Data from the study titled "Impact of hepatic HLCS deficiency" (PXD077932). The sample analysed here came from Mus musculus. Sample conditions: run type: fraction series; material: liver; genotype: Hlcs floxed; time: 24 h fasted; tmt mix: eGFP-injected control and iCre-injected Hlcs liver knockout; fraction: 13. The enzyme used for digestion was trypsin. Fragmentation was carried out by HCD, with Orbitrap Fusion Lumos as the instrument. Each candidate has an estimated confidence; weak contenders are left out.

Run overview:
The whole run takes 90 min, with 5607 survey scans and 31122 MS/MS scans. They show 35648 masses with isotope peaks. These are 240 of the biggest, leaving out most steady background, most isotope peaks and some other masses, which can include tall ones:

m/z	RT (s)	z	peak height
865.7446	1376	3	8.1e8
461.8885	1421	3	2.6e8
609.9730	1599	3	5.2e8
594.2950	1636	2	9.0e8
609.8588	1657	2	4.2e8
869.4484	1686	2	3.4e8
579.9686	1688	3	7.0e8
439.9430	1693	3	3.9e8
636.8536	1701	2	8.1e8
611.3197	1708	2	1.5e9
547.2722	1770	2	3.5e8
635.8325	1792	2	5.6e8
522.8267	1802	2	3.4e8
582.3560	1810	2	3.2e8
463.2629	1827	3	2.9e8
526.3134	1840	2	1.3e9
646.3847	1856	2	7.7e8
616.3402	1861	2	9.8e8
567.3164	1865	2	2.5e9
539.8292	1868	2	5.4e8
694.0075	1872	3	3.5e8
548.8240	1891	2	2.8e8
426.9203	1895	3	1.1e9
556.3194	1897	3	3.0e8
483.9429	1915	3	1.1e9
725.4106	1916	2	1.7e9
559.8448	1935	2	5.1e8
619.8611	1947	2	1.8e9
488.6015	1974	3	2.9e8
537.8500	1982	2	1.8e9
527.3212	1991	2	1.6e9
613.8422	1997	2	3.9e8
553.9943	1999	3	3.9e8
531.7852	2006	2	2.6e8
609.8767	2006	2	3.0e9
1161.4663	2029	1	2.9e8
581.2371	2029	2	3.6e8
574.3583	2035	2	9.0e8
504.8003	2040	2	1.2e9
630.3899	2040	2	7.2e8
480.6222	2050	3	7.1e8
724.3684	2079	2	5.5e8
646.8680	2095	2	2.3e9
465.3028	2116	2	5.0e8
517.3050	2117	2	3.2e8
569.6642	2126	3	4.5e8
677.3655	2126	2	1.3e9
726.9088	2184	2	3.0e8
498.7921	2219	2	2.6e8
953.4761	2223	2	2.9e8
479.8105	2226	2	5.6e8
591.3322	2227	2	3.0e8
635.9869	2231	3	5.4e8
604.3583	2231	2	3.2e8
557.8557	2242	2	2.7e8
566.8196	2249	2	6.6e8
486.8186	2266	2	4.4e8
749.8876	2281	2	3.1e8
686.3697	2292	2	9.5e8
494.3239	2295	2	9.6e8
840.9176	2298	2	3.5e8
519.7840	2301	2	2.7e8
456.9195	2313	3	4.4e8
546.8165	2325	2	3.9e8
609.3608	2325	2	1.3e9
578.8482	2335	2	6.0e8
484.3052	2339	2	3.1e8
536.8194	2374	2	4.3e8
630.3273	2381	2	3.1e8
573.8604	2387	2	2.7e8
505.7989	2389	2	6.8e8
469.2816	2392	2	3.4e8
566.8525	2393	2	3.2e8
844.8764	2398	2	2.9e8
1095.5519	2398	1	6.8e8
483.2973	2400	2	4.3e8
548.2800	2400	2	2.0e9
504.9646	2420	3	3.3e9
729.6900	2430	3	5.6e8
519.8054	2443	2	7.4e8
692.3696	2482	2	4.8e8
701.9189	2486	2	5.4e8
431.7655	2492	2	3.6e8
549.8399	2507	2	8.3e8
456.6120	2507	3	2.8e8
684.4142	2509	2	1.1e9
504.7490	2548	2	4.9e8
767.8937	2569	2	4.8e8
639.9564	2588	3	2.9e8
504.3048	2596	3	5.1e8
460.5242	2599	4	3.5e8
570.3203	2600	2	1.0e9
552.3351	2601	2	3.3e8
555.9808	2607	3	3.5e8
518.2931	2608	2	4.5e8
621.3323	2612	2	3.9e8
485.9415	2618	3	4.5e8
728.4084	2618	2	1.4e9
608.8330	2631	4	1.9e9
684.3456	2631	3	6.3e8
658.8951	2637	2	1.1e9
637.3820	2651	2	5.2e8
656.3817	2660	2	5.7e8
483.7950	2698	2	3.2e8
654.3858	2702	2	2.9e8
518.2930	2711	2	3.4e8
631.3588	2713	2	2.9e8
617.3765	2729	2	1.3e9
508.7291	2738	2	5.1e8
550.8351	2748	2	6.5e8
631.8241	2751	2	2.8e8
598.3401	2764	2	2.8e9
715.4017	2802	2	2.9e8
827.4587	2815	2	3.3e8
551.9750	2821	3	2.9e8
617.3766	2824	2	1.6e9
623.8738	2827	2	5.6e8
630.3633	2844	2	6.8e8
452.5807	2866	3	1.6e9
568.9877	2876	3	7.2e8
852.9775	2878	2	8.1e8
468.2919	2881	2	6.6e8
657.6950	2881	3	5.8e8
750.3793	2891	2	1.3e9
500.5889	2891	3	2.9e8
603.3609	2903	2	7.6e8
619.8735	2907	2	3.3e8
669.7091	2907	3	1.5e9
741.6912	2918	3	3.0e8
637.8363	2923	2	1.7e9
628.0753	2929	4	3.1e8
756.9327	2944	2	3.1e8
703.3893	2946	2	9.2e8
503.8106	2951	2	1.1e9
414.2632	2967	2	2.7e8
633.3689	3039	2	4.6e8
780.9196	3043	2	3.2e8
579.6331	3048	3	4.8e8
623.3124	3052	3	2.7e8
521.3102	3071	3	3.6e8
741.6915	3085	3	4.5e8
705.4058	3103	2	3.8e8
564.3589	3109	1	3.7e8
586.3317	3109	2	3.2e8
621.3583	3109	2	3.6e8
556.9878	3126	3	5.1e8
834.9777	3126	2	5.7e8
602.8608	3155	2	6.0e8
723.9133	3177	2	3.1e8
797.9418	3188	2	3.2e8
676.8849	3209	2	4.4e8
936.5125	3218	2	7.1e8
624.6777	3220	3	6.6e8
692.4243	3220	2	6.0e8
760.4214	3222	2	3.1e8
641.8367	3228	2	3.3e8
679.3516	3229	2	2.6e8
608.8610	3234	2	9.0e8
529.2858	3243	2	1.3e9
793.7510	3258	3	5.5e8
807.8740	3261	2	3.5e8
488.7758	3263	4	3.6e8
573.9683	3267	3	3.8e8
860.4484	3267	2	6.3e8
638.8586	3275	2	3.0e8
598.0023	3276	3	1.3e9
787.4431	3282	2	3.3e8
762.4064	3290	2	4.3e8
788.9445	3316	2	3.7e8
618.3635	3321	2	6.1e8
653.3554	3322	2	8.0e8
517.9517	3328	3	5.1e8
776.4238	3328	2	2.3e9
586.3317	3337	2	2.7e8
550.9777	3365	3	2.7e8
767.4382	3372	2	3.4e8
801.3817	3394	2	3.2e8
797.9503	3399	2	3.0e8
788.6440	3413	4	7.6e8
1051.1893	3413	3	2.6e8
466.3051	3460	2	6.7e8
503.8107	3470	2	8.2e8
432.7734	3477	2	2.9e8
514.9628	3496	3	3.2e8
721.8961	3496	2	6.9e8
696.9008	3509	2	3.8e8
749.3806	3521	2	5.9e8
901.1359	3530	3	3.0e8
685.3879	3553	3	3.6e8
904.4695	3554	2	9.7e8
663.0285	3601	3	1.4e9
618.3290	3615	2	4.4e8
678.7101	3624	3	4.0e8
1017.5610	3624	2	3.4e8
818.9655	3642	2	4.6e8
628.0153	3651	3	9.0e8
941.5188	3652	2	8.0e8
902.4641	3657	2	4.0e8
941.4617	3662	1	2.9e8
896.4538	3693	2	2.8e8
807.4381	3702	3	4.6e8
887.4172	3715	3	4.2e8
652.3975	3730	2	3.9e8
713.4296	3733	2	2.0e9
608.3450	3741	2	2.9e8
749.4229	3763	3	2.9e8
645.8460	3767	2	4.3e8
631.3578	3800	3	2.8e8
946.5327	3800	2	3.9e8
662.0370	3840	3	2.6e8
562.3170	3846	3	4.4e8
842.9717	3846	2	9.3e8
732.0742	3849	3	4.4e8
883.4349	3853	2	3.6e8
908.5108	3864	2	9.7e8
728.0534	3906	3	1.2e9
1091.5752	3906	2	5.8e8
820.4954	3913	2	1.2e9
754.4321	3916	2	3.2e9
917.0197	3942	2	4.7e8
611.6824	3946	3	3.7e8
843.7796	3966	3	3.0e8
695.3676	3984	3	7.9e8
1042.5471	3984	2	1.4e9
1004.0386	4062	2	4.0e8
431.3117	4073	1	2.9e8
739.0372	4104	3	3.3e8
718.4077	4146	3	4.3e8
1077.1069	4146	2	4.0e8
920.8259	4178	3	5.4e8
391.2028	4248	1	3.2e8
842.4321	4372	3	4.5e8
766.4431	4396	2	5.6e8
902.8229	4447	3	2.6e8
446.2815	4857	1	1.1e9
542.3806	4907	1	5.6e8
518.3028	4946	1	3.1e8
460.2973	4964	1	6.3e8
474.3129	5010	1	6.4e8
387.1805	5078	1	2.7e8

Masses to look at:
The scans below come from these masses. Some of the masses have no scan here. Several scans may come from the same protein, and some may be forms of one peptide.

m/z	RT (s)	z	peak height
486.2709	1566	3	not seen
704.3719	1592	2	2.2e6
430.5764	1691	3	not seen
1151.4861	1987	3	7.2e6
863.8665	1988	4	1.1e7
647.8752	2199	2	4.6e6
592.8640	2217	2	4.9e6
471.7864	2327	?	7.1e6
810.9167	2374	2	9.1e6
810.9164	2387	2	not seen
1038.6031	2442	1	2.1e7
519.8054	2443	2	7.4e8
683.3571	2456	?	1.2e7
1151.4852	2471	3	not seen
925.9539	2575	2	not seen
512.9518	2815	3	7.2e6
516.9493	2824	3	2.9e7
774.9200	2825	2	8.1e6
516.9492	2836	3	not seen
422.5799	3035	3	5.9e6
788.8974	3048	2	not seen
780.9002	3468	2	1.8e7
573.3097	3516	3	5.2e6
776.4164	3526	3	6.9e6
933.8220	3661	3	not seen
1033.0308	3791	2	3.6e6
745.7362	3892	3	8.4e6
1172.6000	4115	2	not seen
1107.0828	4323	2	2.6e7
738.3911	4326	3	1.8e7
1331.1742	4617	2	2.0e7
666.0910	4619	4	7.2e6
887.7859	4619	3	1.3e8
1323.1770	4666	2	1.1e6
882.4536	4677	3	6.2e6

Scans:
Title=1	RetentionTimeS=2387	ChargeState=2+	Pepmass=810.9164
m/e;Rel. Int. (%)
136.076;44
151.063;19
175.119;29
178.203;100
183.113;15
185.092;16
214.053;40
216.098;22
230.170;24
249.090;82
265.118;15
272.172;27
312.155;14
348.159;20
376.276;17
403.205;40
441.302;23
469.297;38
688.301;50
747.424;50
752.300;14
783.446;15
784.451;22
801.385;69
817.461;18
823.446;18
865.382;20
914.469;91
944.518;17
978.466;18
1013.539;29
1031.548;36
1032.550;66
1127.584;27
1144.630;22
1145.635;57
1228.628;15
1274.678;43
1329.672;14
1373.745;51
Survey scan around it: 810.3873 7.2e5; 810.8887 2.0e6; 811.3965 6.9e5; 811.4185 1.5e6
Peak identities: 175.12 y1, 185.09 b2-CH4SO, 249.09 b2, 272.17 y2, 348.16 b3, 944.52 y8, 1013.54 y9-H2O, 1031.55 y9, 1144.63 y10
Peptide matches:
1. TM(ox)VELSQTQTLTPR: confident, 99%

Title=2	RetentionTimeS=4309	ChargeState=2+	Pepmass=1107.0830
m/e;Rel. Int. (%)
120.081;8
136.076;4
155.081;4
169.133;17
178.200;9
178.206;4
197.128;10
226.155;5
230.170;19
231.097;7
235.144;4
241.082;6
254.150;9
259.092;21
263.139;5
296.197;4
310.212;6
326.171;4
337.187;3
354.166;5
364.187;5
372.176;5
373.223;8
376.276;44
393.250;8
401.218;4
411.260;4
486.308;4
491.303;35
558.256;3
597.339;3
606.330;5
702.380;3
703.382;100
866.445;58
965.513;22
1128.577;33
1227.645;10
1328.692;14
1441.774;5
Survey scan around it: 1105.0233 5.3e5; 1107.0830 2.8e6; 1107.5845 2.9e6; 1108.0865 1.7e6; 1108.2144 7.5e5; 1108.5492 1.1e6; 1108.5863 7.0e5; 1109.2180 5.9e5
Peak identities: 120.08 imm. F, 136.08 imm. Y, 155.08 int(GP), 169.13 int(PV-CO), 197.13 int(PV), 230.17 tag ion, 231.10 a2, 235.14 int(VY-CO), 241.08 b2-H2O, 254.15 int(GPV), 259.09 b2, 263.14 int(VY), 310.21 int(PVL), 354.17 b3-H2O, 364.19 int(TVY), 372.18 b3, 376.28 y1, 401.22 int(FGPV), 411.26 int(PVLT), 491.30 y2, 558.26 b5-H2O, 606.33 y3, 703.38 y4, 866.45 y5, 965.51 y6, 1128.58 y7, 1227.65 y8, 1328.69 y9, 1441.77 y10
Peptide matches:
1. EEIFGPVLTVYVYPDDK(tmt): confident, 99%

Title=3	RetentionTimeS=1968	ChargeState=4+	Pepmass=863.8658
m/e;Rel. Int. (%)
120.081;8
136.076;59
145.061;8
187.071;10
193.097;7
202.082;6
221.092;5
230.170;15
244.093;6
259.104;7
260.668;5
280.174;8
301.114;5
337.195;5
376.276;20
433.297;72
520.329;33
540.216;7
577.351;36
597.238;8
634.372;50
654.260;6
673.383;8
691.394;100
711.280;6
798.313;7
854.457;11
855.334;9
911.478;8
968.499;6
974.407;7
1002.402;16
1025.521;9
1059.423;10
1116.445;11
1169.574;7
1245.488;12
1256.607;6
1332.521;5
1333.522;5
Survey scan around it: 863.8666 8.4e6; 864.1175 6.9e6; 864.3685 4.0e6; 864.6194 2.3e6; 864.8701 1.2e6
Peak identities: 120.08 imm. F, 136.08 imm. Y, 145.06 int(GS), 187.07 int(GE), 193.10 int(YG-CO), 202.08 b3, 221.09 int(YG), 230.17 tag ion, 244.09 int(GGE), 259.10 b4, 260.67 y3++, 280.17 y4-H2O++, 301.11 int(GGGE), 337.20 y6-H2O++, 376.28 y1, 433.30 y2, 520.33 y3, 540.22 b7, 577.35 y4, 597.24 b8, 634.37 y5, 654.26 b9, 673.38 y6-H2O, 691.39 y6, 711.28 b10, 798.31 b11, 854.46 y7, 855.33 b12, 911.48 y8, 968.50 y9, 974.41 a13, 1002.40 b13, 1025.52 y10, 1059.42 b14, 1116.45 b15, 1169.57 y12, 1245.49 b16, 1256.61 y13, 1332.52 b17, 1333.52 b17 M+1
Peptide matches:
1. GGSGGSHGGGSGFGGESGGSYGGGEEASGSGGGYGGGSGK(tmt): confident, 99%

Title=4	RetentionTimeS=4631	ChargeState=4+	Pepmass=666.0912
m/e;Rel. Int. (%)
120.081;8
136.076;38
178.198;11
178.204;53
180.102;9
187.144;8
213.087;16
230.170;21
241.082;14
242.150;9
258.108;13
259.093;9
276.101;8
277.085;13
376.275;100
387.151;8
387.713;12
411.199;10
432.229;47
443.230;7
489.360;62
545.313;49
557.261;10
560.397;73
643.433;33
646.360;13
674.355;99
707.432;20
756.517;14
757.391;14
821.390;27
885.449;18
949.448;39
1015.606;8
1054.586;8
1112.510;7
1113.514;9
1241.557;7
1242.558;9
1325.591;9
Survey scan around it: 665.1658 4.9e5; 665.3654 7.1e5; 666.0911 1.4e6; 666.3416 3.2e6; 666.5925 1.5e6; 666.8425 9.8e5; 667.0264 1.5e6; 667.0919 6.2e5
Peak identities: 136.08 imm. Y, 230.17 tag ion, 241.08 int(EE-H2O), 242.15 int(LQ), 258.11 int(QE), 259.09 int(EE), 276.10 int(M(ox)Q), 277.09 int(EM(ox)), 376.28 y1, 387.15 int(QEE), 432.23 b2, 489.36 y2, 545.31 b3, 560.40 y3, 643.43 y4-CH4SO, 646.36 a4, 674.36 b4, 707.43 y4, 756.52 y5-CH4SO, 757.39 b5-CH4SO, 821.39 b5, 885.45 b6-CH4SO, 949.45 b6, 1112.51 b7, 1113.51 b7 M+1, 1241.56 b8, 1242.56 b8 M+1
Peptide matches:
1. (tmt)-SDLEM(ox)QYETLQEELM(ox)ALK(tmt): confident, 99%

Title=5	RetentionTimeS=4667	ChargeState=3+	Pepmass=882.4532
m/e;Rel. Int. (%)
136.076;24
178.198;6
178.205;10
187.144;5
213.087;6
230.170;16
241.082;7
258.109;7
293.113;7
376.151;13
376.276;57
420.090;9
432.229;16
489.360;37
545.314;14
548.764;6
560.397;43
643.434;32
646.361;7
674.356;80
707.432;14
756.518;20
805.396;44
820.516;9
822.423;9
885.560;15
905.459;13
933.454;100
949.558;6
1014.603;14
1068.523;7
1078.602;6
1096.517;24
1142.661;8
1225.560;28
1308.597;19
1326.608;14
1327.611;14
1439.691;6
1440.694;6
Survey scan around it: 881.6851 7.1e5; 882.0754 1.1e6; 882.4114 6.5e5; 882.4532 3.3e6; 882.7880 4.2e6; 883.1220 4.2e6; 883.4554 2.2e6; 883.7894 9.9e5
Compared with scan 4, this peptide measures about 16.00 Da lighter. Shared peaks include that scan's b2, b3, b4, y1, y2, y3 and y4. Shifted by that mass: that scan's b5 to 805.40, b6 to 933.45, b7 to 1096.52, b8 to 1225.56.
Peak identities: 136.08 imm. Y, 230.17 tag ion, 258.11 int(QE), 293.11 int(YE), 376.28 y1, 432.23 b2, 489.36 y2, 545.31 b3, 560.40 y3, 643.43 y4-CH4SO, 646.36 a4, 674.36 b4, 707.43 y4, 756.52 y5-CH4SO, 805.40 b5, 820.52 y5, 885.56 y6-CH4SO, 905.46 a6, 933.45 b6, 949.56 y6, 1014.60 y7-CH4SO, 1068.52 a7, 1078.60 y7, 1096.52 b7, 1142.66 y8-CH4SO, 1225.56 b8, 1308.60 b9-H2O, 1326.61 b9, 1327.61 b9 M+1, 1439.69 b10, 1440.69 b10 M+1
Peptide matches:
1. (tmt)-SDLEMQYETLQEELM(ox)ALK(tmt): confident, 99%

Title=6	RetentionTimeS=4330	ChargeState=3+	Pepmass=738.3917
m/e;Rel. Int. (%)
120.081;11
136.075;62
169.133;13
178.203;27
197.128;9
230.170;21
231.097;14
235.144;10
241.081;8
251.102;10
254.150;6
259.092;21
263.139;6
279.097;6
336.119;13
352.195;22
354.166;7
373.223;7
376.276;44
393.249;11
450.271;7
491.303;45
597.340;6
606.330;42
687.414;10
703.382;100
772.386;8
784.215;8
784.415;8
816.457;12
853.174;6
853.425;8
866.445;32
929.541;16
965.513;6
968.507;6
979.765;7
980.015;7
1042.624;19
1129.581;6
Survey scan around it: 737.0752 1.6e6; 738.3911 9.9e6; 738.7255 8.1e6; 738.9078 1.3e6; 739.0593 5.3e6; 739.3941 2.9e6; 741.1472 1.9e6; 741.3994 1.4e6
Same neutral mass as scan 2, at another charge and at about the same time. Shared peaks include scan 2's b2, y1, y2, y3, y4, y5 and y6.
Peak identities: 120.08 imm. F, 136.08 imm. Y, 169.13 int(PV-CO), 197.13 int(PV), 230.17 tag ion, 231.10 a2, 235.14 int(VY-CO), 241.08 b2-H2O, 254.15 int(GPV), 259.09 b2, 263.14 int(VY), 352.20 y4++, 354.17 b3-H2O, 376.28 y1, 491.30 y2, 606.33 y3, 703.38 y4, 772.39 b7, 866.45 y5, 965.51 y6, 968.51 b9-H2O
Peptide matches:
1. EEIFGPVLTVYVYPDDK(tmt): confident, 99%

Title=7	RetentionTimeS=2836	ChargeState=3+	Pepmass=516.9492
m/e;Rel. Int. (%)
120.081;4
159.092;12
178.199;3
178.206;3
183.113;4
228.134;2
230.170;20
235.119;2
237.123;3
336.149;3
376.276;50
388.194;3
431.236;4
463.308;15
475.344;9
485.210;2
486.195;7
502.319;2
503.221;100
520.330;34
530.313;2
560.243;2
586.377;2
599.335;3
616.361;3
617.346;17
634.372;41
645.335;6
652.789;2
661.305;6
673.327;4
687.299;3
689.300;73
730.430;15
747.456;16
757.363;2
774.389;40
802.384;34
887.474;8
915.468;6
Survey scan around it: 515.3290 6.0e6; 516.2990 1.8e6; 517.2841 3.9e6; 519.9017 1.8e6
Peak identities: 159.09 imm. W, 228.13 int(LN), 230.17 tag ion, 336.15 b6-H2O++, 376.28 y1, 388.19 b4, 463.31 y2, 485.21 b5-H2O, 486.20 b5-NH3, 502.32 y3-H2O, 503.22 b5, 520.33 y3, 616.36 y4-H2O, 617.35 y4-NH3, 634.37 y4, 661.31 a6, 689.30 b6, 730.43 y5-NH3, 747.46 y5, 774.39 a7, 802.38 b7, 887.47 a8, 915.47 b8
Peptide matches:
1. RSGSDWILNGSK(tmt): confident, 99%

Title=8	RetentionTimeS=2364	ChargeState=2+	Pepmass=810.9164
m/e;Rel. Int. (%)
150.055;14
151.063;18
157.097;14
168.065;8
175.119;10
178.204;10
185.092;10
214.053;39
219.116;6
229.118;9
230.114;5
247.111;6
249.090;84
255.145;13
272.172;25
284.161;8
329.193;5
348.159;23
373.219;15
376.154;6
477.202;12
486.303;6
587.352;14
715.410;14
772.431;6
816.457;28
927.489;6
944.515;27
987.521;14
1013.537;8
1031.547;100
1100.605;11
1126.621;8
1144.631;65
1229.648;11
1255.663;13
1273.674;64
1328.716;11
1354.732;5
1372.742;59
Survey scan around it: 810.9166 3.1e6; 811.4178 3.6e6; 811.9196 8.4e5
The same precursor as scan 1 and at about the same time. Recurring here: that scan's b2, b3, y1, y2, y8, y9 and y10.
Peak identities: 175.12 y1, 185.09 b2-CH4SO, 219.12 int(M(ox)V-CO), 229.12 int(VE), 230.11 int(QT), 247.11 int(M(ox)V), 249.09 b2, 255.15 y2-NH3, 272.17 y2, 284.16 b3-CH4SO, 348.16 b3, 373.22 y3, 376.15 int(M(ox)VE), 477.20 b4, 486.30 y4, 587.35 y5, 715.41 y6, 816.46 y7, 927.49 y8-NH3, 944.52 y8, 1013.54 y9-H2O, 1031.55 y9, 1126.62 y10-H2O, 1144.63 y10, 1255.66 y11-H2O, 1273.67 y11, 1354.73 y12-H2O, 1372.74 y12
Peptide matches:
1. TM(ox)VELSQTQTLTPR: confident, 99%

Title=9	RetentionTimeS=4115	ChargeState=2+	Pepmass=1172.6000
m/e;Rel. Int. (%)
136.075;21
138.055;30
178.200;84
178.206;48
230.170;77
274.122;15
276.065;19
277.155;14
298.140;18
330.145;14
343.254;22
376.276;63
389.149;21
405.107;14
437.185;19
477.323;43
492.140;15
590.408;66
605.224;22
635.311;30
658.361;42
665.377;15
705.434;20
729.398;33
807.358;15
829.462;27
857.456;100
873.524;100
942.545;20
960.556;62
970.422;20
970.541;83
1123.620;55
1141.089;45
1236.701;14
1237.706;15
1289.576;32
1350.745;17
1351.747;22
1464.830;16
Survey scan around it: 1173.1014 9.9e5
Peak identities: 136.08 imm. Y, 230.17 tag ion, 376.28 y1, 389.15 int(DC(cam)L), 405.11 int(EDC(cam)), 437.19 int(C(cam)LY), 477.32 y2, 492.14 int(SEDC(cam)), 590.41 y3, 605.22 b5, 705.43 y4, 873.52 y6, 942.55 y7-H2O, 960.56 y7, 1123.62 y8, 1236.70 y9, 1237.71 y9 M+1, 1350.75 y10, 1351.75 y10 M+1
Peptide matches:
1. ISEDC(cam)LYLNIYSPADLTK(tmt): confident, 99%

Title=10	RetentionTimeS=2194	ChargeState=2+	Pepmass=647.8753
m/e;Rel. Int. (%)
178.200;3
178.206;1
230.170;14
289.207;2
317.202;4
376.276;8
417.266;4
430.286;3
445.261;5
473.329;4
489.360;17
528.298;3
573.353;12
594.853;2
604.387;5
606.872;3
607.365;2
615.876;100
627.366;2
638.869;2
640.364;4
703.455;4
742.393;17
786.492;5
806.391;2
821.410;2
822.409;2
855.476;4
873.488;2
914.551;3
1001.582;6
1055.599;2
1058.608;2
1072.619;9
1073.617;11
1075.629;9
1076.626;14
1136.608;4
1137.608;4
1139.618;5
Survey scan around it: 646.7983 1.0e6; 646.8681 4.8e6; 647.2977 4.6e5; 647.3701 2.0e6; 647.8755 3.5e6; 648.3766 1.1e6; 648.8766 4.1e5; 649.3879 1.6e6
Peak identities: 230.17 tag ion, 289.21 a1, 317.20 b1, 376.28 y1, 417.27 a2, 445.26 b2, 489.36 y2, 528.30 b3-CH4SO, 604.39 y3, 615.88 precursor-CH4SO++, 627.37 b4-CH4SO, 638.87 precursor-H2O++, 703.46 y4, 742.39 b5-CH4SO, 786.49 y5-CH4SO, 806.39 b5, 855.48 b6-CH4SO, 914.55 y6-CH4SO
Peptide matches:
1. (tmt)-SQM(ox)VDLK(tmt): confident, 99%

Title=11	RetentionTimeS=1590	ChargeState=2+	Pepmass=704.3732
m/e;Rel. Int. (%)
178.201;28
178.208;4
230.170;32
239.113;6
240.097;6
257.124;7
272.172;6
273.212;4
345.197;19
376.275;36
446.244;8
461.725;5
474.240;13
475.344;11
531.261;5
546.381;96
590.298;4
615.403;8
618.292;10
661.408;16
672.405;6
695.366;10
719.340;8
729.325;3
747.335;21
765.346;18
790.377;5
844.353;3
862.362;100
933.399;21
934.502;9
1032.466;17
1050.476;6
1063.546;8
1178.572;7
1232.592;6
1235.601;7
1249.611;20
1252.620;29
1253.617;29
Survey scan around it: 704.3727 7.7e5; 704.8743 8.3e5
Peak identities: 230.17 tag ion, 376.28 y1, 446.24 a2, 474.24 b2, 531.26 b3, 590.30 a4, 618.29 b4, 661.41 y4, 695.37 precursor-H2O++, 719.34 a5, 729.33 b5-H2O, 747.34 b5, 934.50 y7, 1032.47 b8
Peptide matches:
1. (tmt)-EDGSEGLDK(tmt): leaning, 70%
2. (tmt)-DEGSEGLDK(tmt): doubtful, 25%
The peaks leave doubt about the order of one residue pair.

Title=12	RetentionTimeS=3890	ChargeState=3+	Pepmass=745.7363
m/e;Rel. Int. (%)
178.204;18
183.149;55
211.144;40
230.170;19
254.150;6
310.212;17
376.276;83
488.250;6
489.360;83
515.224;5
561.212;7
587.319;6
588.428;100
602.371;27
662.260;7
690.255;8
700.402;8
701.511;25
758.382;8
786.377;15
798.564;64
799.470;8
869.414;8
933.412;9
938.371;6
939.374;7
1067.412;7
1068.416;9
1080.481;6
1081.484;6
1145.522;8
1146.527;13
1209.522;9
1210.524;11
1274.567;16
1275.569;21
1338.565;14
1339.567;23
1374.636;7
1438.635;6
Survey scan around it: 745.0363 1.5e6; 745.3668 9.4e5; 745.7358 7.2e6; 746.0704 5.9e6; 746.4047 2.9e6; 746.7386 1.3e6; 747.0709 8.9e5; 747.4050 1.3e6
Peak identities: 183.15 int(PI-CO), 211.14 int(PI), 230.17 tag ion, 254.15 b3-H2O, 310.21 int(VPI), 376.28 y1, 489.36 y2, 515.22 int(TFEH), 561.21 int(FEHM(ox)), 588.43 y3, 701.51 y4, 758.38 a7, 786.38 b7, 798.56 y5, 869.41 b8-CH4SO, 933.41 b8, 1080.48 b9, 1081.48 b9 M+1, 1145.52 b10-CH4SO, 1209.52 b10, 1210.52 b10 M+1, 1274.57 b11-CH4SO, 1275.57 b11-CH4SO M+1, 1338.57 b11
Peptide matches:
1. ASITFEHM(ox)FEEVPIVIK(tmt): confident, 99%

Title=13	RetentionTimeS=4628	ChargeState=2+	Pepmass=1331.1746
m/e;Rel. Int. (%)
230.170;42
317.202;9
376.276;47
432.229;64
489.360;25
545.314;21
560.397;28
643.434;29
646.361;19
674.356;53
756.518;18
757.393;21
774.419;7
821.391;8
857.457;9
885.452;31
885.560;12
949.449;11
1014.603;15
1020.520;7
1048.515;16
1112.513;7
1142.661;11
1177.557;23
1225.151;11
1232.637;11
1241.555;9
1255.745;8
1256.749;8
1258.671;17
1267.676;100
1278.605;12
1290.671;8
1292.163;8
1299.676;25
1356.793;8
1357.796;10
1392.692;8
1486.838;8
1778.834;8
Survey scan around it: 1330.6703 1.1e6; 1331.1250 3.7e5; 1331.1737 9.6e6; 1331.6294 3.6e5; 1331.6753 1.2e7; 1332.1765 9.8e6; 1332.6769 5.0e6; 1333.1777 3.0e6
The same neutral mass as scan 4, in a different charge state and at about the same time. Recurring here: that scan's b4, b5, b6, b7, b8, y1, y2 and y3.
Peak identities: 230.17 tag ion, 317.20 b1, 376.28 y1, 432.23 b2, 489.36 y2, 545.31 b3, 560.40 y3, 643.43 y4-CH4SO, 646.36 a4, 674.36 b4, 756.52 y5-CH4SO, 757.39 b5-CH4SO, 821.39 b5, 885.45 b6-CH4SO, 885.56 y6-CH4SO, 949.45 b6, 1014.60 y7-CH4SO, 1048.52 b7-CH4SO, 1112.51 b7, 1142.66 y8-CH4SO, 1177.56 b8-CH4SO, 1241.56 b8, 1255.75 y9-CH4SO, 1256.75 y9-CH4SO M+1, 1278.61 b9-CH4SO, 1356.79 y10-CH4SO, 1357.80 y10-CH4SO M+1
Peptide matches:
1. (tmt)-SDLEM(ox)QYETLQEELM(ox)ALK(tmt): confident, 99%

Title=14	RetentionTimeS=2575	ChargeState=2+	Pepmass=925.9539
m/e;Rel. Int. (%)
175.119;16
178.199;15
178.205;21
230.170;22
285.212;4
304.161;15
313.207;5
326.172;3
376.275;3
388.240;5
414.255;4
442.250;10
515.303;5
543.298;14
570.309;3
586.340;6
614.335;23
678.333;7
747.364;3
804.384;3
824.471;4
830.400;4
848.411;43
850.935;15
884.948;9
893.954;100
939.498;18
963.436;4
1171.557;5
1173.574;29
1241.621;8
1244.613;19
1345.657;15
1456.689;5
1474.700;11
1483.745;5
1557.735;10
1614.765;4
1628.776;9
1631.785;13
Peak identities: 175.12 y1, 230.17 tag ion, 304.16 y2, 326.17 int(PID), 442.25 b2-CH4SO, 543.30 b3-CH4SO, 614.34 b4-CH4SO, 678.33 b4, 747.36 y6, 824.47 b6-CH4SO, 830.40 y7-H2O, 848.41 y7, 893.95 precursor-CH4SO++, 939.50 b7-CH4SO, 963.44 y8, 1173.57 y10, 1241.62 b10-CH4SO, 1244.61 y11, 1345.66 y12, 1456.69 y13-H2O, 1474.70 y13, 1483.75 b12-CH4SO
Peptide matches:
1. (tmt)-M(ox)ETAPIDTSNIEER: confident, 99%

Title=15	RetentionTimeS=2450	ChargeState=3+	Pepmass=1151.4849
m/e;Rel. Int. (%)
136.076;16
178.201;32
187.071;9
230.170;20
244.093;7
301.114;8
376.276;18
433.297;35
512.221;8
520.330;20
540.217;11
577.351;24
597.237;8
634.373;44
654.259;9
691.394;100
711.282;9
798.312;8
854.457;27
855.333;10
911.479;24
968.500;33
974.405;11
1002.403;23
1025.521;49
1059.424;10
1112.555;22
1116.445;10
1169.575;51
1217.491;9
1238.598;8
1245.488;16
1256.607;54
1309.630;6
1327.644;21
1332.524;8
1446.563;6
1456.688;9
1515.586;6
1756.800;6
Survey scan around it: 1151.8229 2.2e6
The same neutral mass as scan 3, at another charge, but 8 min later. Shared peaks include that scan's y5, y6, y7, y8, y9, y10, y12 and y13.
Peak identities: 136.08 imm. Y, 187.07 int(GE), 230.17 tag ion, 244.09 int(GGE), 301.11 int(GGGE), 376.28 y1, 433.30 y2, 512.22 a7, 520.33 y3, 540.22 b7, 577.35 y4, 597.24 b8, 634.37 y5, 654.26 b9, 691.39 y6, 711.28 b10, 798.31 b11, 854.46 y7, 855.33 b12, 911.48 y8, 968.50 y9, 974.41 a13, 1002.40 b13, 1025.52 y10, 1059.42 b14, 1112.56 y11, 1116.45 b15, 1169.58 y12, 1217.49 a16, 1238.60 y13-H2O, 1245.49 b16, 1256.61 y13, 1309.63 y14-H2O, 1327.64 y14, 1332.52 b17, 1446.56 b19, 1456.69 y15, 1515.59 b20-H2O, 1756.80 y19
Peptide matches:
1. GGSGGSHGGGSGFGGESGGSYGGGEEASGSGGGYGGGSGK(tmt): confident, 99%

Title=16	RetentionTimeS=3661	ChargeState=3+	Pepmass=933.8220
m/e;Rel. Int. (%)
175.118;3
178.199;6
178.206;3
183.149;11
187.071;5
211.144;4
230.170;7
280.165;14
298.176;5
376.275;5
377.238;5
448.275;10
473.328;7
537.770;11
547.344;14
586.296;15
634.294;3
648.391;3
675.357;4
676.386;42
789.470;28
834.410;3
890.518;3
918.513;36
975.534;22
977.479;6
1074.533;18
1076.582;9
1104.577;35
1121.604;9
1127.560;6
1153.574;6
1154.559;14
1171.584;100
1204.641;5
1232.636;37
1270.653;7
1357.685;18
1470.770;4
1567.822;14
Peak identities: 175.12 y1, 183.15 int(PI-CO), 187.07 int(EG), 211.14 int(PI), 230.17 tag ion, 280.17 int(PIS-H2O), 298.18 int(PIS), 377.24 b1, 448.28 b2, 537.77 y9++, 547.34 b3, 586.30 y10++, 634.29 int(PPSTNH), 648.39 a4, 675.36 y5, 676.39 b4, 789.47 b5, 890.52 a6, 918.51 b6, 975.53 b7, 977.48 y8, 1074.53 y9, 1076.58 a8, 1104.58 b8, 1153.57 y10-H2O, 1154.56 y10-NH3, 1171.58 y10, 1204.64 a9, 1232.64 b9, 1270.65 y11, 1357.69 y12, 1470.77 y13, 1567.82 y14
Peptide matches:
1. (tmt)-FAVELEGEQPISVPPSTNHTVYR: confident, 99%

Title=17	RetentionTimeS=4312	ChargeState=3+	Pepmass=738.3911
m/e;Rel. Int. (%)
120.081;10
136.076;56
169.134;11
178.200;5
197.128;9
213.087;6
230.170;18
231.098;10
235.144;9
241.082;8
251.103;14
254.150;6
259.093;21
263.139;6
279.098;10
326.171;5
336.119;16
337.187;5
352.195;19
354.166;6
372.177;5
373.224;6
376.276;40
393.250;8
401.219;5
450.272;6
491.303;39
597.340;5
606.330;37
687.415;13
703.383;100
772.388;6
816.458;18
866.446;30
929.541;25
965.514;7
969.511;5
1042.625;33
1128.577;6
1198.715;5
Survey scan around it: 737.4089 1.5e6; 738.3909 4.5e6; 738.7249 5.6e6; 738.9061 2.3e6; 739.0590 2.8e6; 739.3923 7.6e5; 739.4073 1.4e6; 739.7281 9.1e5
The same neutral mass as scan 2, at another charge and at about the same time. Shared peaks include that scan's b3, y1, y2, y3, y4, y5, y6 and y7.
Peak identities: 120.08 imm. F, 136.08 imm. Y, 169.13 int(PV-CO), 197.13 int(PV), 213.09 int(PD), 230.17 tag ion, 231.10 a2, 235.14 int(VY-CO), 241.08 b2-H2O, 254.15 int(GPV), 259.09 b2, 263.14 int(VY), 352.20 y4++, 354.17 b3-H2O, 372.18 b3, 376.28 y1, 401.22 int(FGPV), 491.30 y2, 606.33 y3, 703.38 y4, 772.39 b7, 866.45 y5, 965.51 y6, 1128.58 y7
Peptide matches:
1. EEIFGPVLTVYVYPDDK(tmt): confident, 99%

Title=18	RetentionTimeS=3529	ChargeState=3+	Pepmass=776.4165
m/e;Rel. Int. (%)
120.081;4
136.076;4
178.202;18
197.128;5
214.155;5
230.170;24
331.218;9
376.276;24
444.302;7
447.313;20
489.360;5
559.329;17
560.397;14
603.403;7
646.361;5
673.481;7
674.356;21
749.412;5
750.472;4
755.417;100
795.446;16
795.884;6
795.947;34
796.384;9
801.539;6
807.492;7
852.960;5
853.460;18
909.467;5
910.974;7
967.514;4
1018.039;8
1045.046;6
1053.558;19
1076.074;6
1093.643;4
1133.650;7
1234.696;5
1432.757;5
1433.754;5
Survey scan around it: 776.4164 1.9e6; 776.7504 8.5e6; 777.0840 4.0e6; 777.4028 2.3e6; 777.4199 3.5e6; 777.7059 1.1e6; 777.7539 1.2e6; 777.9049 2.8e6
Peak identities: 136.08 imm. Y, 230.17 tag ion, 331.22 b1, 376.28 y1, 444.30 b2, 447.31 y2, 559.33 b3, 560.40 y3, 646.36 a4, 673.48 y4, 674.36 b4, 801.54 y5, 1093.64 y7
Peptide matches:
1. (tmt)-TLN(deam)DM(ox)RQEYEQLIAK(tmt): confident, 99%

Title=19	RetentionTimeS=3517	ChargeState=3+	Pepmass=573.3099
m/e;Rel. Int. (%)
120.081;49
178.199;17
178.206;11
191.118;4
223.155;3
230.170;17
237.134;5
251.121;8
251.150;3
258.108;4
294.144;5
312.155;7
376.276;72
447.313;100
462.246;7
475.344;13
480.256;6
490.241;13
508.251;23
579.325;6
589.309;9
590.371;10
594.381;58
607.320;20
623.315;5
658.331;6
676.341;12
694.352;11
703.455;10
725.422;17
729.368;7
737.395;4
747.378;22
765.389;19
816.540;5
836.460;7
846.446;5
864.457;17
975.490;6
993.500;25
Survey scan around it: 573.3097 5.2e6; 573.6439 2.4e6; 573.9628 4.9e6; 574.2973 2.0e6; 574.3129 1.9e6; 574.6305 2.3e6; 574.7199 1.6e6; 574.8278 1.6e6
Peak identities: 120.08 imm. F, 223.16 int(LH-CO), 230.17 tag ion, 237.13 int(HV), 251.15 int(LH), 258.11 b2, 376.28 y1, 447.31 y2, 480.26 a4, 490.24 b4-H2O, 508.25 b4, 579.33 a5, 589.31 b5-H2O, 594.38 y3, 607.32 b5, 676.34 b6-H2O, 694.35 b6, 725.42 y4, 737.40 a7, 747.38 b7-H2O, 765.39 b7, 836.46 y5-H2O, 846.45 b8-H2O, 864.46 b8, 975.49 b9-H2O, 993.50 b9
Peptide matches:
1. EQLHVSAVEMFAK(tmt): confident, 99%

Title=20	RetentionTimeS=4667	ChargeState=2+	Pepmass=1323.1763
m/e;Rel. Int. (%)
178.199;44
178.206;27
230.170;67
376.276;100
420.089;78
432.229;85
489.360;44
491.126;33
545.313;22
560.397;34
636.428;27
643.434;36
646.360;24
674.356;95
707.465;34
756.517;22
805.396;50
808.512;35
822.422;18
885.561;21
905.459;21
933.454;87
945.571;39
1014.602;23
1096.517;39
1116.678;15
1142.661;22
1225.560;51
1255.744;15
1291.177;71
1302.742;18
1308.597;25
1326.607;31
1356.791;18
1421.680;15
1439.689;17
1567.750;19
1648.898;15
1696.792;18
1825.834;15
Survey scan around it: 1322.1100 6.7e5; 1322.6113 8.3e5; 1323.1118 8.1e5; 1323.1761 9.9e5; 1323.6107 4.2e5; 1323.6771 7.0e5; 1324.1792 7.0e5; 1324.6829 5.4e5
The same neutral mass as scan 5, in a different charge state and at about the same time. The peaks in common include that scan's b6, b7, b8, b9, b10, y1, y2 and y3.
Peak identities: 230.17 tag ion, 376.28 y1, 432.23 b2, 489.36 y2, 545.31 b3, 560.40 y3, 643.43 y4-CH4SO, 646.36 a4, 674.36 b4, 756.52 y5-CH4SO, 805.40 b5, 885.56 y6-CH4SO, 905.46 a6, 933.45 b6, 1014.60 y7-CH4SO, 1096.52 b7, 1142.66 y8-CH4SO, 1225.56 b8, 1255.74 y9-CH4SO, 1291.18 precursor-CH4SO++, 1308.60 b9-H2O, 1326.61 b9, 1356.79 y10-CH4SO, 1421.68 b10-H2O, 1439.69 b10, 1567.75 b11, 1648.90 y12-CH4SO, 1696.79 b12, 1825.83 b13
Peptide matches:
1. (tmt)-SDLEMQYETLQEELM(ox)ALK(tmt): confident, 99%

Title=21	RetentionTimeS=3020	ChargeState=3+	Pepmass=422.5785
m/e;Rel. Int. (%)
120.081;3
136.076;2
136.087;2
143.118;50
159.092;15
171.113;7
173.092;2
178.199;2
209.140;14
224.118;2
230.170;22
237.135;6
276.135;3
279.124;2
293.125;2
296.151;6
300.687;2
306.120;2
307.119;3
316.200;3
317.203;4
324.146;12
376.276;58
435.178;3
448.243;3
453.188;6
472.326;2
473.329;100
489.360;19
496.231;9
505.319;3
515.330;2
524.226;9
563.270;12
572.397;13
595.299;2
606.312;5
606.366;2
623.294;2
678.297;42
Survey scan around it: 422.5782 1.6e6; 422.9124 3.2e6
Peak identities: 230.17 tag ion, 317.20 b1, 376.28 y1, 448.24 b2, 489.36 y2, 563.27 b3, 678.30 b4
Peptide matches:
1. (tmt)-SMDDVIK(tmt): confident, 99%

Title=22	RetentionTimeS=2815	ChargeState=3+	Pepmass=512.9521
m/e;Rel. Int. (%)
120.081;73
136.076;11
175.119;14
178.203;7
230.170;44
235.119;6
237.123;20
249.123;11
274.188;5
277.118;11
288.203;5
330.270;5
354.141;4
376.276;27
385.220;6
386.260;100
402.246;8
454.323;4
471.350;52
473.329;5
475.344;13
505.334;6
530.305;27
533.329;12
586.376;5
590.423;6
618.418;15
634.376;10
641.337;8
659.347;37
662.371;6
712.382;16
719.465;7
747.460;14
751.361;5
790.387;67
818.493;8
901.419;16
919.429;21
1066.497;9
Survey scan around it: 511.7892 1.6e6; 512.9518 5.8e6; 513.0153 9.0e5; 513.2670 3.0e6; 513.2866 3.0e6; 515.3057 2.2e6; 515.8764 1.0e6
Peak identities: 120.08 imm. F, 175.12 y1, 230.17 tag ion, 249.12 int(FE-CO), 277.12 int(FE), 288.20 y2, 385.22 y3-NH3, 402.25 y3, 454.32 b2-NH3, 471.35 b2, 505.33 int(K(tmt)F), 530.31 y4, 590.42 a3, 618.42 b3, 634.38 int(K(tmt)FE), 641.34 y5-H2O, 659.35 y5, 712.38 y9++, 719.47 a4, 747.46 b4, 790.39 y6, 901.42 y7-H2O, 919.43 y7, 1066.50 y8
Peptide matches:
1. IK(tmt)FEMEQNLR: confident, 99%

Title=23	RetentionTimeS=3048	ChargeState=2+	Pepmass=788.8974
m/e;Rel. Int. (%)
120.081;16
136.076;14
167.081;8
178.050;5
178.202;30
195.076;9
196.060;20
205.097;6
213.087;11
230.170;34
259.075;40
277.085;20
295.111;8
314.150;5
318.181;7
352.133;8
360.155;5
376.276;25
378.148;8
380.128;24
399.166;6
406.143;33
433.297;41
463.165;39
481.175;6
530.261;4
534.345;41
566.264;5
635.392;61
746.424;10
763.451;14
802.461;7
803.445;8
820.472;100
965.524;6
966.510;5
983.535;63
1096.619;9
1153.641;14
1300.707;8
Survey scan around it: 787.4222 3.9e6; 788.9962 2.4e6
Peak identities: 120.08 imm. F, 136.08 imm. Y, 205.10 int(FG), 213.09 b2-CH4SO, 230.17 tag ion, 259.08 b2-H2O, 277.09 b2, 295.11 int(M(ox)F), 318.18 int(FGL), 352.13 int(M(ox)FG), 360.16 b3-CH4SO, 376.28 y1, 406.14 b3-H2O, 433.30 y2, 463.17 b4-H2O, 481.18 b4, 530.26 b5-CH4SO, 534.35 y3, 635.39 y4, 746.42 y5-NH3, 763.45 y5, 802.46 y6-H2O, 803.45 y6-NH3, 820.47 y6, 965.52 y7-H2O, 966.51 y7-NH3, 983.54 y7, 1096.62 y8, 1153.64 y9, 1300.71 y10
Peptide matches:
1. EM(ox)FGLYGQTTGK(tmt): confident, 99%

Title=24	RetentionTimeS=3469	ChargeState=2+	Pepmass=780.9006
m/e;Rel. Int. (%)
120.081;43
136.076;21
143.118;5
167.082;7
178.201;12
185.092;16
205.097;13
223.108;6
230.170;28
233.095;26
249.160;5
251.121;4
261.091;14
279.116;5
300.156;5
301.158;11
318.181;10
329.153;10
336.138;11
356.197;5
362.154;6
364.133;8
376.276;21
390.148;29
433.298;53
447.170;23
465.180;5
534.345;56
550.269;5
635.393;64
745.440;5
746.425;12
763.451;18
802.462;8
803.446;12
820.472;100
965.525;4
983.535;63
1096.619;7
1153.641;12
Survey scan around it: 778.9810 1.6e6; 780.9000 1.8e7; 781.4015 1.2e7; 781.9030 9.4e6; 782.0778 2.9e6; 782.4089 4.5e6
Against scan 23, this peptide measures about 15.99 Da lighter. Shared peaks include scan 23's y2, y3, y4, y5, y6, y7, y8 and y9. Shifted by that mass: scan 23's b2 to 261.09, b4 to 465.18.
Peak identities: 120.08 imm. F, 136.08 imm. Y, 205.10 int(FG), 230.17 tag ion, 233.10 a2, 251.12 int(MF-CO), 261.09 b2, 279.12 int(MF), 318.18 int(FGL), 336.14 int(MFG), 376.28 y1, 390.15 b3-H2O, 433.30 y2, 447.17 b4-H2O, 465.18 b4, 534.35 y3, 635.39 y4, 745.44 y5-H2O, 746.43 y5-NH3, 763.45 y5, 802.46 y6-H2O, 803.45 y6-NH3, 820.47 y6, 965.53 y7-H2O, 983.54 y7, 1096.62 y8, 1153.64 y9
Peptide matches:
1. EMFGLYGQTTGK(tmt): confident, 99%

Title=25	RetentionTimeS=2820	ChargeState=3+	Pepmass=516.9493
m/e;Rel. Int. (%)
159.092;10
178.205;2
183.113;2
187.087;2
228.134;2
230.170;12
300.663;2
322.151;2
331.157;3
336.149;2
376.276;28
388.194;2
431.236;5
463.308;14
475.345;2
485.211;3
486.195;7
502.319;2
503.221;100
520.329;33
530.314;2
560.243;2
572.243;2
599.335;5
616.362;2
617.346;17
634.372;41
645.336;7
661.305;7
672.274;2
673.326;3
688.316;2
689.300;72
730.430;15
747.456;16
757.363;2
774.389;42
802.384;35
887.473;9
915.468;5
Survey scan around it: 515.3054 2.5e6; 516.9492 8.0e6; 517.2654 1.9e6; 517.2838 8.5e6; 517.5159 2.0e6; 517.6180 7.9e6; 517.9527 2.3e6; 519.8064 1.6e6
Same precursor as scan 7 and at about the same time. The peaks in common include scan 7's b6, b7, b8, y1, y2, y3, y4 and y5.
Peak identities: 159.09 imm. W, 228.13 int(LN), 230.17 tag ion, 336.15 b6-H2O++, 376.28 y1, 388.19 b4, 463.31 y2, 485.21 b5-H2O, 486.20 b5-NH3, 502.32 y3-H2O, 503.22 b5, 520.33 y3, 616.36 y4-H2O, 617.35 y4-NH3, 634.37 y4, 661.31 a6, 672.27 b6-NH3, 689.30 b6, 730.43 y5-NH3, 747.46 y5, 774.39 a7, 802.38 b7, 887.47 a8, 915.47 b8
Peptide matches:
1. RSGSDWILNGSK(tmt): confident, 99%

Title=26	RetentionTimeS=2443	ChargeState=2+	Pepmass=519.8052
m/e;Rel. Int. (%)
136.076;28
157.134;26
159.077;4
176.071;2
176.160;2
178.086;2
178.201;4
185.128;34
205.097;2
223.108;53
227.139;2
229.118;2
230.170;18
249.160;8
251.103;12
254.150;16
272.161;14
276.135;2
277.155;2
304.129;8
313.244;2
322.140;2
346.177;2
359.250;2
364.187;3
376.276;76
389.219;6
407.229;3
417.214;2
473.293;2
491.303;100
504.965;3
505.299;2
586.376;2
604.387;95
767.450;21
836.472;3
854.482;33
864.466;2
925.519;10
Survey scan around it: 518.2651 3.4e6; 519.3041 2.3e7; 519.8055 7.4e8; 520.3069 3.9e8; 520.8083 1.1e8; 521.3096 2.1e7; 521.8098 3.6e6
Peak identities: 136.08 imm. Y, 157.13 a2, 159.08 int(AS), 185.13 b2, 223.11 int(SY-CO), 229.12 int(LD), 230.17 tag ion, 249.16 int(YL-CO), 251.10 int(SY), 254.15 b3-H2O, 272.16 b3, 277.16 int(YL), 304.13 int(ASY-H2O), 322.14 int(ASY), 346.18 int(SYL-H2O), 359.25 y1-NH3, 364.19 int(SYL), 376.28 y1, 417.21 b4-H2O, 473.29 y2-H2O, 491.30 y2, 586.38 y3-H2O, 604.39 y3, 767.45 y4, 836.47 y5-H2O, 854.48 y5, 925.52 y6
Peptide matches:
1. LASYLDK(tmt): confident, 99%

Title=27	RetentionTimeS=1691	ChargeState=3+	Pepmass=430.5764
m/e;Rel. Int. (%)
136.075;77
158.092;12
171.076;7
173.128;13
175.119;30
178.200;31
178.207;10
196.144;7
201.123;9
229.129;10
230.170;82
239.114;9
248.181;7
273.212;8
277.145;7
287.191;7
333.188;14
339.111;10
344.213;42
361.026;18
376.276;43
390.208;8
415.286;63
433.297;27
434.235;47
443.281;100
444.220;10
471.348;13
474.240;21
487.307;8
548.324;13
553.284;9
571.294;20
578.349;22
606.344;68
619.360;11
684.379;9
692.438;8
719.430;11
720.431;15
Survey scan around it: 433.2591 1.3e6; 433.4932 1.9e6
Peak identities: 136.08 imm. Y, 158.09 y1-NH3, 175.12 y1, 229.13 y2-NH3, 230.17 tag ion, 239.11 int(HT), 277.15 y5-H2O++, 287.19 b1, 333.19 y3, 344.21 b2, 415.29 a3, 434.24 y4, 443.28 b3, 553.28 y5-H2O, 571.29 y5, 578.35 a4, 606.34 b4, 684.38 y6, 719.43 b5
Peptide matches:
1. (tmt)-GGVYLHTSAR: confident, 99%

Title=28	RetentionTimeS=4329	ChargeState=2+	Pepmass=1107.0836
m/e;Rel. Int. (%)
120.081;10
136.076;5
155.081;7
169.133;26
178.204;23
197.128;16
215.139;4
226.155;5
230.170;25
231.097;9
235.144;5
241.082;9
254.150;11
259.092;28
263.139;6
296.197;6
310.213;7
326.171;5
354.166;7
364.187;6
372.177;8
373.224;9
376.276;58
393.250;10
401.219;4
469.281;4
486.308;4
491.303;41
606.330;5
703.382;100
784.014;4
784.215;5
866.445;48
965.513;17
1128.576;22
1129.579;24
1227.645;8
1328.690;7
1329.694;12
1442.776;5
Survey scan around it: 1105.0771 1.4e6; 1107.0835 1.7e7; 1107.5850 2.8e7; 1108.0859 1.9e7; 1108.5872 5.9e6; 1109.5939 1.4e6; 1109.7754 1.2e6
The same neutral mass as scan 6, at another charge and at about the same time. Shared peaks include scan 6's b2, y1, y2, y3, y4, y5 and y6.
Peak identities: 120.08 imm. F, 136.08 imm. Y, 155.08 int(GP), 169.13 int(PV-CO), 197.13 int(PV), 215.14 int(LT), 230.17 tag ion, 231.10 a2, 235.14 int(VY-CO), 241.08 b2-H2O, 254.15 int(GPV), 259.09 b2, 263.14 int(VY), 310.21 int(PVL), 354.17 b3-H2O, 364.19 int(TVY), 372.18 b3, 376.28 y1, 401.22 int(FGPV), 491.30 y2, 606.33 y3, 703.38 y4, 866.45 y5, 965.51 y6, 1128.58 y7, 1129.58 y7 M+1, 1227.65 y8, 1328.69 y9, 1329.69 y9 M+1
Peptide matches:
1. EEIFGPVLTVYVYPDDK(tmt): confident, 99%

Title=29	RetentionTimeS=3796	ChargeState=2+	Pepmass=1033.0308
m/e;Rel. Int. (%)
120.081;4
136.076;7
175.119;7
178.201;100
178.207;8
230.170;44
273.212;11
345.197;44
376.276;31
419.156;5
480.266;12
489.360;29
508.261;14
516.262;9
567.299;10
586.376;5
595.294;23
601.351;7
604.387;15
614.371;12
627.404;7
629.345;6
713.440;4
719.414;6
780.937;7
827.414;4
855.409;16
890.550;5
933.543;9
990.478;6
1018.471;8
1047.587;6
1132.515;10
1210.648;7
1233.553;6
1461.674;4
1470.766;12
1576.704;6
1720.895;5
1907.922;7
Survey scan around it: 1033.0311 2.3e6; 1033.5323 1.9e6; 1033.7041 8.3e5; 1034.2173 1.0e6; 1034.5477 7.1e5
Peak identities: 136.08 imm. Y, 230.17 tag ion, 345.20 b1, 376.28 y1, 480.27 a2, 489.36 y2, 508.26 b2, 567.30 a3, 586.38 y3-H2O, 595.29 b3, 604.39 y3, 719.41 y4, 827.41 a5, 855.41 b5, 933.54 y6, 990.48 a6, 1018.47 b6, 1047.59 y7, 1132.52 b7, 1210.65 y8, 1233.55 b8, 1461.67 b10, 1470.77 y10, 1576.70 b11
Peptide matches:
1. (tmt)-N(deam)YSPYYNTIDDLK(tmt): confident, 99%

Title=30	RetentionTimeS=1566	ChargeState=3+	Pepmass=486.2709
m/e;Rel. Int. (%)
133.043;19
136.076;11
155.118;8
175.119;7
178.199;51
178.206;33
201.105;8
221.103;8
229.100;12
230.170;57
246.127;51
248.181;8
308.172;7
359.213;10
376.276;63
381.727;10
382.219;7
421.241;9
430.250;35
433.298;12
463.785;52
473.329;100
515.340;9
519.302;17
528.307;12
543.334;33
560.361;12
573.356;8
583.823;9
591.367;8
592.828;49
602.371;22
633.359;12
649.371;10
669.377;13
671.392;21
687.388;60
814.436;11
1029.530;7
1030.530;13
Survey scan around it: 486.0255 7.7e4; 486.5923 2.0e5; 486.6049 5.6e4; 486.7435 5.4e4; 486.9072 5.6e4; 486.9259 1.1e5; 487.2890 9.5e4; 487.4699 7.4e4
Peak identities: none made
Peptide matches: unknown

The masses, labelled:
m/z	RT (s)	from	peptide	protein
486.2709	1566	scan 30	not assigned	-
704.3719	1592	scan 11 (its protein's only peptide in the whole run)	(tmt)-EDGSEGLDK(tmt) (uncertain)	Tead3, if the peptide is right (rests on one peptide)
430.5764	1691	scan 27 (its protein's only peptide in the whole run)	(tmt)-GGVYLHTSAR	Tbc1d17 (rests on one peptide)
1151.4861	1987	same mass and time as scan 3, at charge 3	GGSGGSHGGGSGFGGESGGSYGGGEEASGSGGGYGGGSGK(tmt)	KRT9 of Homo sapiens (or a close relative), a contaminant
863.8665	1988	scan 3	GGSGGSHGGGSGFGGESGGSYGGGEEASGSGGGYGGGSGK(tmt)	KRT9 of Homo sapiens (or a close relative), a contaminant
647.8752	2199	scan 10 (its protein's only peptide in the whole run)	(tmt)-SQM(ox)VDLK(tmt)	Fbxo6 (rests on one peptide)
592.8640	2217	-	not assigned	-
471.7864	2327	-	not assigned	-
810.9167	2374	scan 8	TM(ox)VELSQTQTLTPR	Ttc38
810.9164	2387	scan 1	TM(ox)VELSQTQTLTPR	Ttc38
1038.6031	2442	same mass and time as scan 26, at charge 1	LASYLDK(tmt)	KRT9 of Homo sapiens (or a close relative), a contaminant
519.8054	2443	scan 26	LASYLDK(tmt)	KRT9 of Homo sapiens (or a close relative), a contaminant
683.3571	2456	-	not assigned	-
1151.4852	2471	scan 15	GGSGGSHGGGSGFGGESGGSYGGGEEASGSGGGYGGGSGK(tmt)	KRT9 of Homo sapiens (or a close relative), a contaminant
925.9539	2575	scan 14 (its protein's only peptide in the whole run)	(tmt)-M(ox)ETAPIDTSNIEER	Exosc9 (rests on one peptide)
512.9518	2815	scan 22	IK(tmt)FEMEQNLR	KRT9 of Homo sapiens (or a close relative), a contaminant
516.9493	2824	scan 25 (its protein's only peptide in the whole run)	RSGSDWILNGSK(tmt)	Acadl (rests on one peptide)
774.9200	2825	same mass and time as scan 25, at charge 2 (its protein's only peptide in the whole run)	RSGSDWILNGSK(tmt)	Acadl (rests on one peptide)
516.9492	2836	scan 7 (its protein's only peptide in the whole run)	RSGSDWILNGSK(tmt)	Acadl (rests on one peptide)
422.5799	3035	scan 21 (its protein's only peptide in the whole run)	(tmt)-SMDDVIK(tmt)	Aldh1a7 (rests on one peptide)
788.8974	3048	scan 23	EM(ox)FGLYGQTTGK(tmt)	Sar1b
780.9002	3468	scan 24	EMFGLYGQTTGK(tmt)	Sar1b
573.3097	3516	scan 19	EQLHVSAVEMFAK(tmt)	Ttc38
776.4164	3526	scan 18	(tmt)-TLN(deam)DM(ox)RQEYEQLIAK(tmt)	KRT9 of Homo sapiens (or a close relative), a contaminant
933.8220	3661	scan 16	(tmt)-FAVELEGEQPISVPPSTNHTVYR	Aldh4a1
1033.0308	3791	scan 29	(tmt)-N(deam)YSPYYNTIDDLK(tmt)	KRT9 of Homo sapiens (or a close relative), a contaminant
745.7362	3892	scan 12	ASITFEHM(ox)FEEVPIVIK(tmt)	Eif3h
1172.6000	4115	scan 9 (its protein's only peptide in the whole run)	ISEDC(cam)LYLNIYSPADLTK(tmt)	Ces1c (rests on one peptide)
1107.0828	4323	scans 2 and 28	EEIFGPVLTVYVYPDDK(tmt)	Aldh4a1
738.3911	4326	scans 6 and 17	EEIFGPVLTVYVYPDDK(tmt)	Aldh4a1
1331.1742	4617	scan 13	(tmt)-SDLEM(ox)QYETLQEELM(ox)ALK(tmt)	KRT9 of Homo sapiens (or a close relative), a contaminant
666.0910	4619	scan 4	(tmt)-SDLEM(ox)QYETLQEELM(ox)ALK(tmt)	KRT9 of Homo sapiens (or a close relative), a contaminant
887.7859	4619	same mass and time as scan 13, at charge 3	(tmt)-SDLEM(ox)QYETLQEELM(ox)ALK(tmt)	KRT9 of Homo sapiens (or a close relative), a contaminant
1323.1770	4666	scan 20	(tmt)-SDLEMQYETLQEELM(ox)ALK(tmt)	KRT9 of Homo sapiens (or a close relative), a contaminant
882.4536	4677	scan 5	(tmt)-SDLEMQYETLQEELM(ox)ALK(tmt)	KRT9 of Homo sapiens (or a close relative), a contaminant

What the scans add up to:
- Scans 1, 8 and 19: 2 peptides of Tetratricopeptide repeat protein 38 (Ttc38, A3KMP2). These scans cover residues 91-117 of its 465 residues.
- Scans 2, 6, 16, 17 and 28: 2 peptides of Delta-1-pyrroline-5-carboxylate dehydrogenase, mitochondrial (Aldh4a1, Q8CHT0). These scans cover residues 175-197 and 445-461 of its 562 residues.
- Scans 3, 4, 5, 13, 15, 18, 20, 22, 26 and 29: 6 peptides of Keratin, type I cytoskeletal 9 (KRT9, P35527, Homo sapiens), a common contaminant. These scans cover residues 164-170, 200-212, 241-250, 272-289, 322-336 and 580-619 of its 623 residues. 1 of the peptides could also come from a close relative.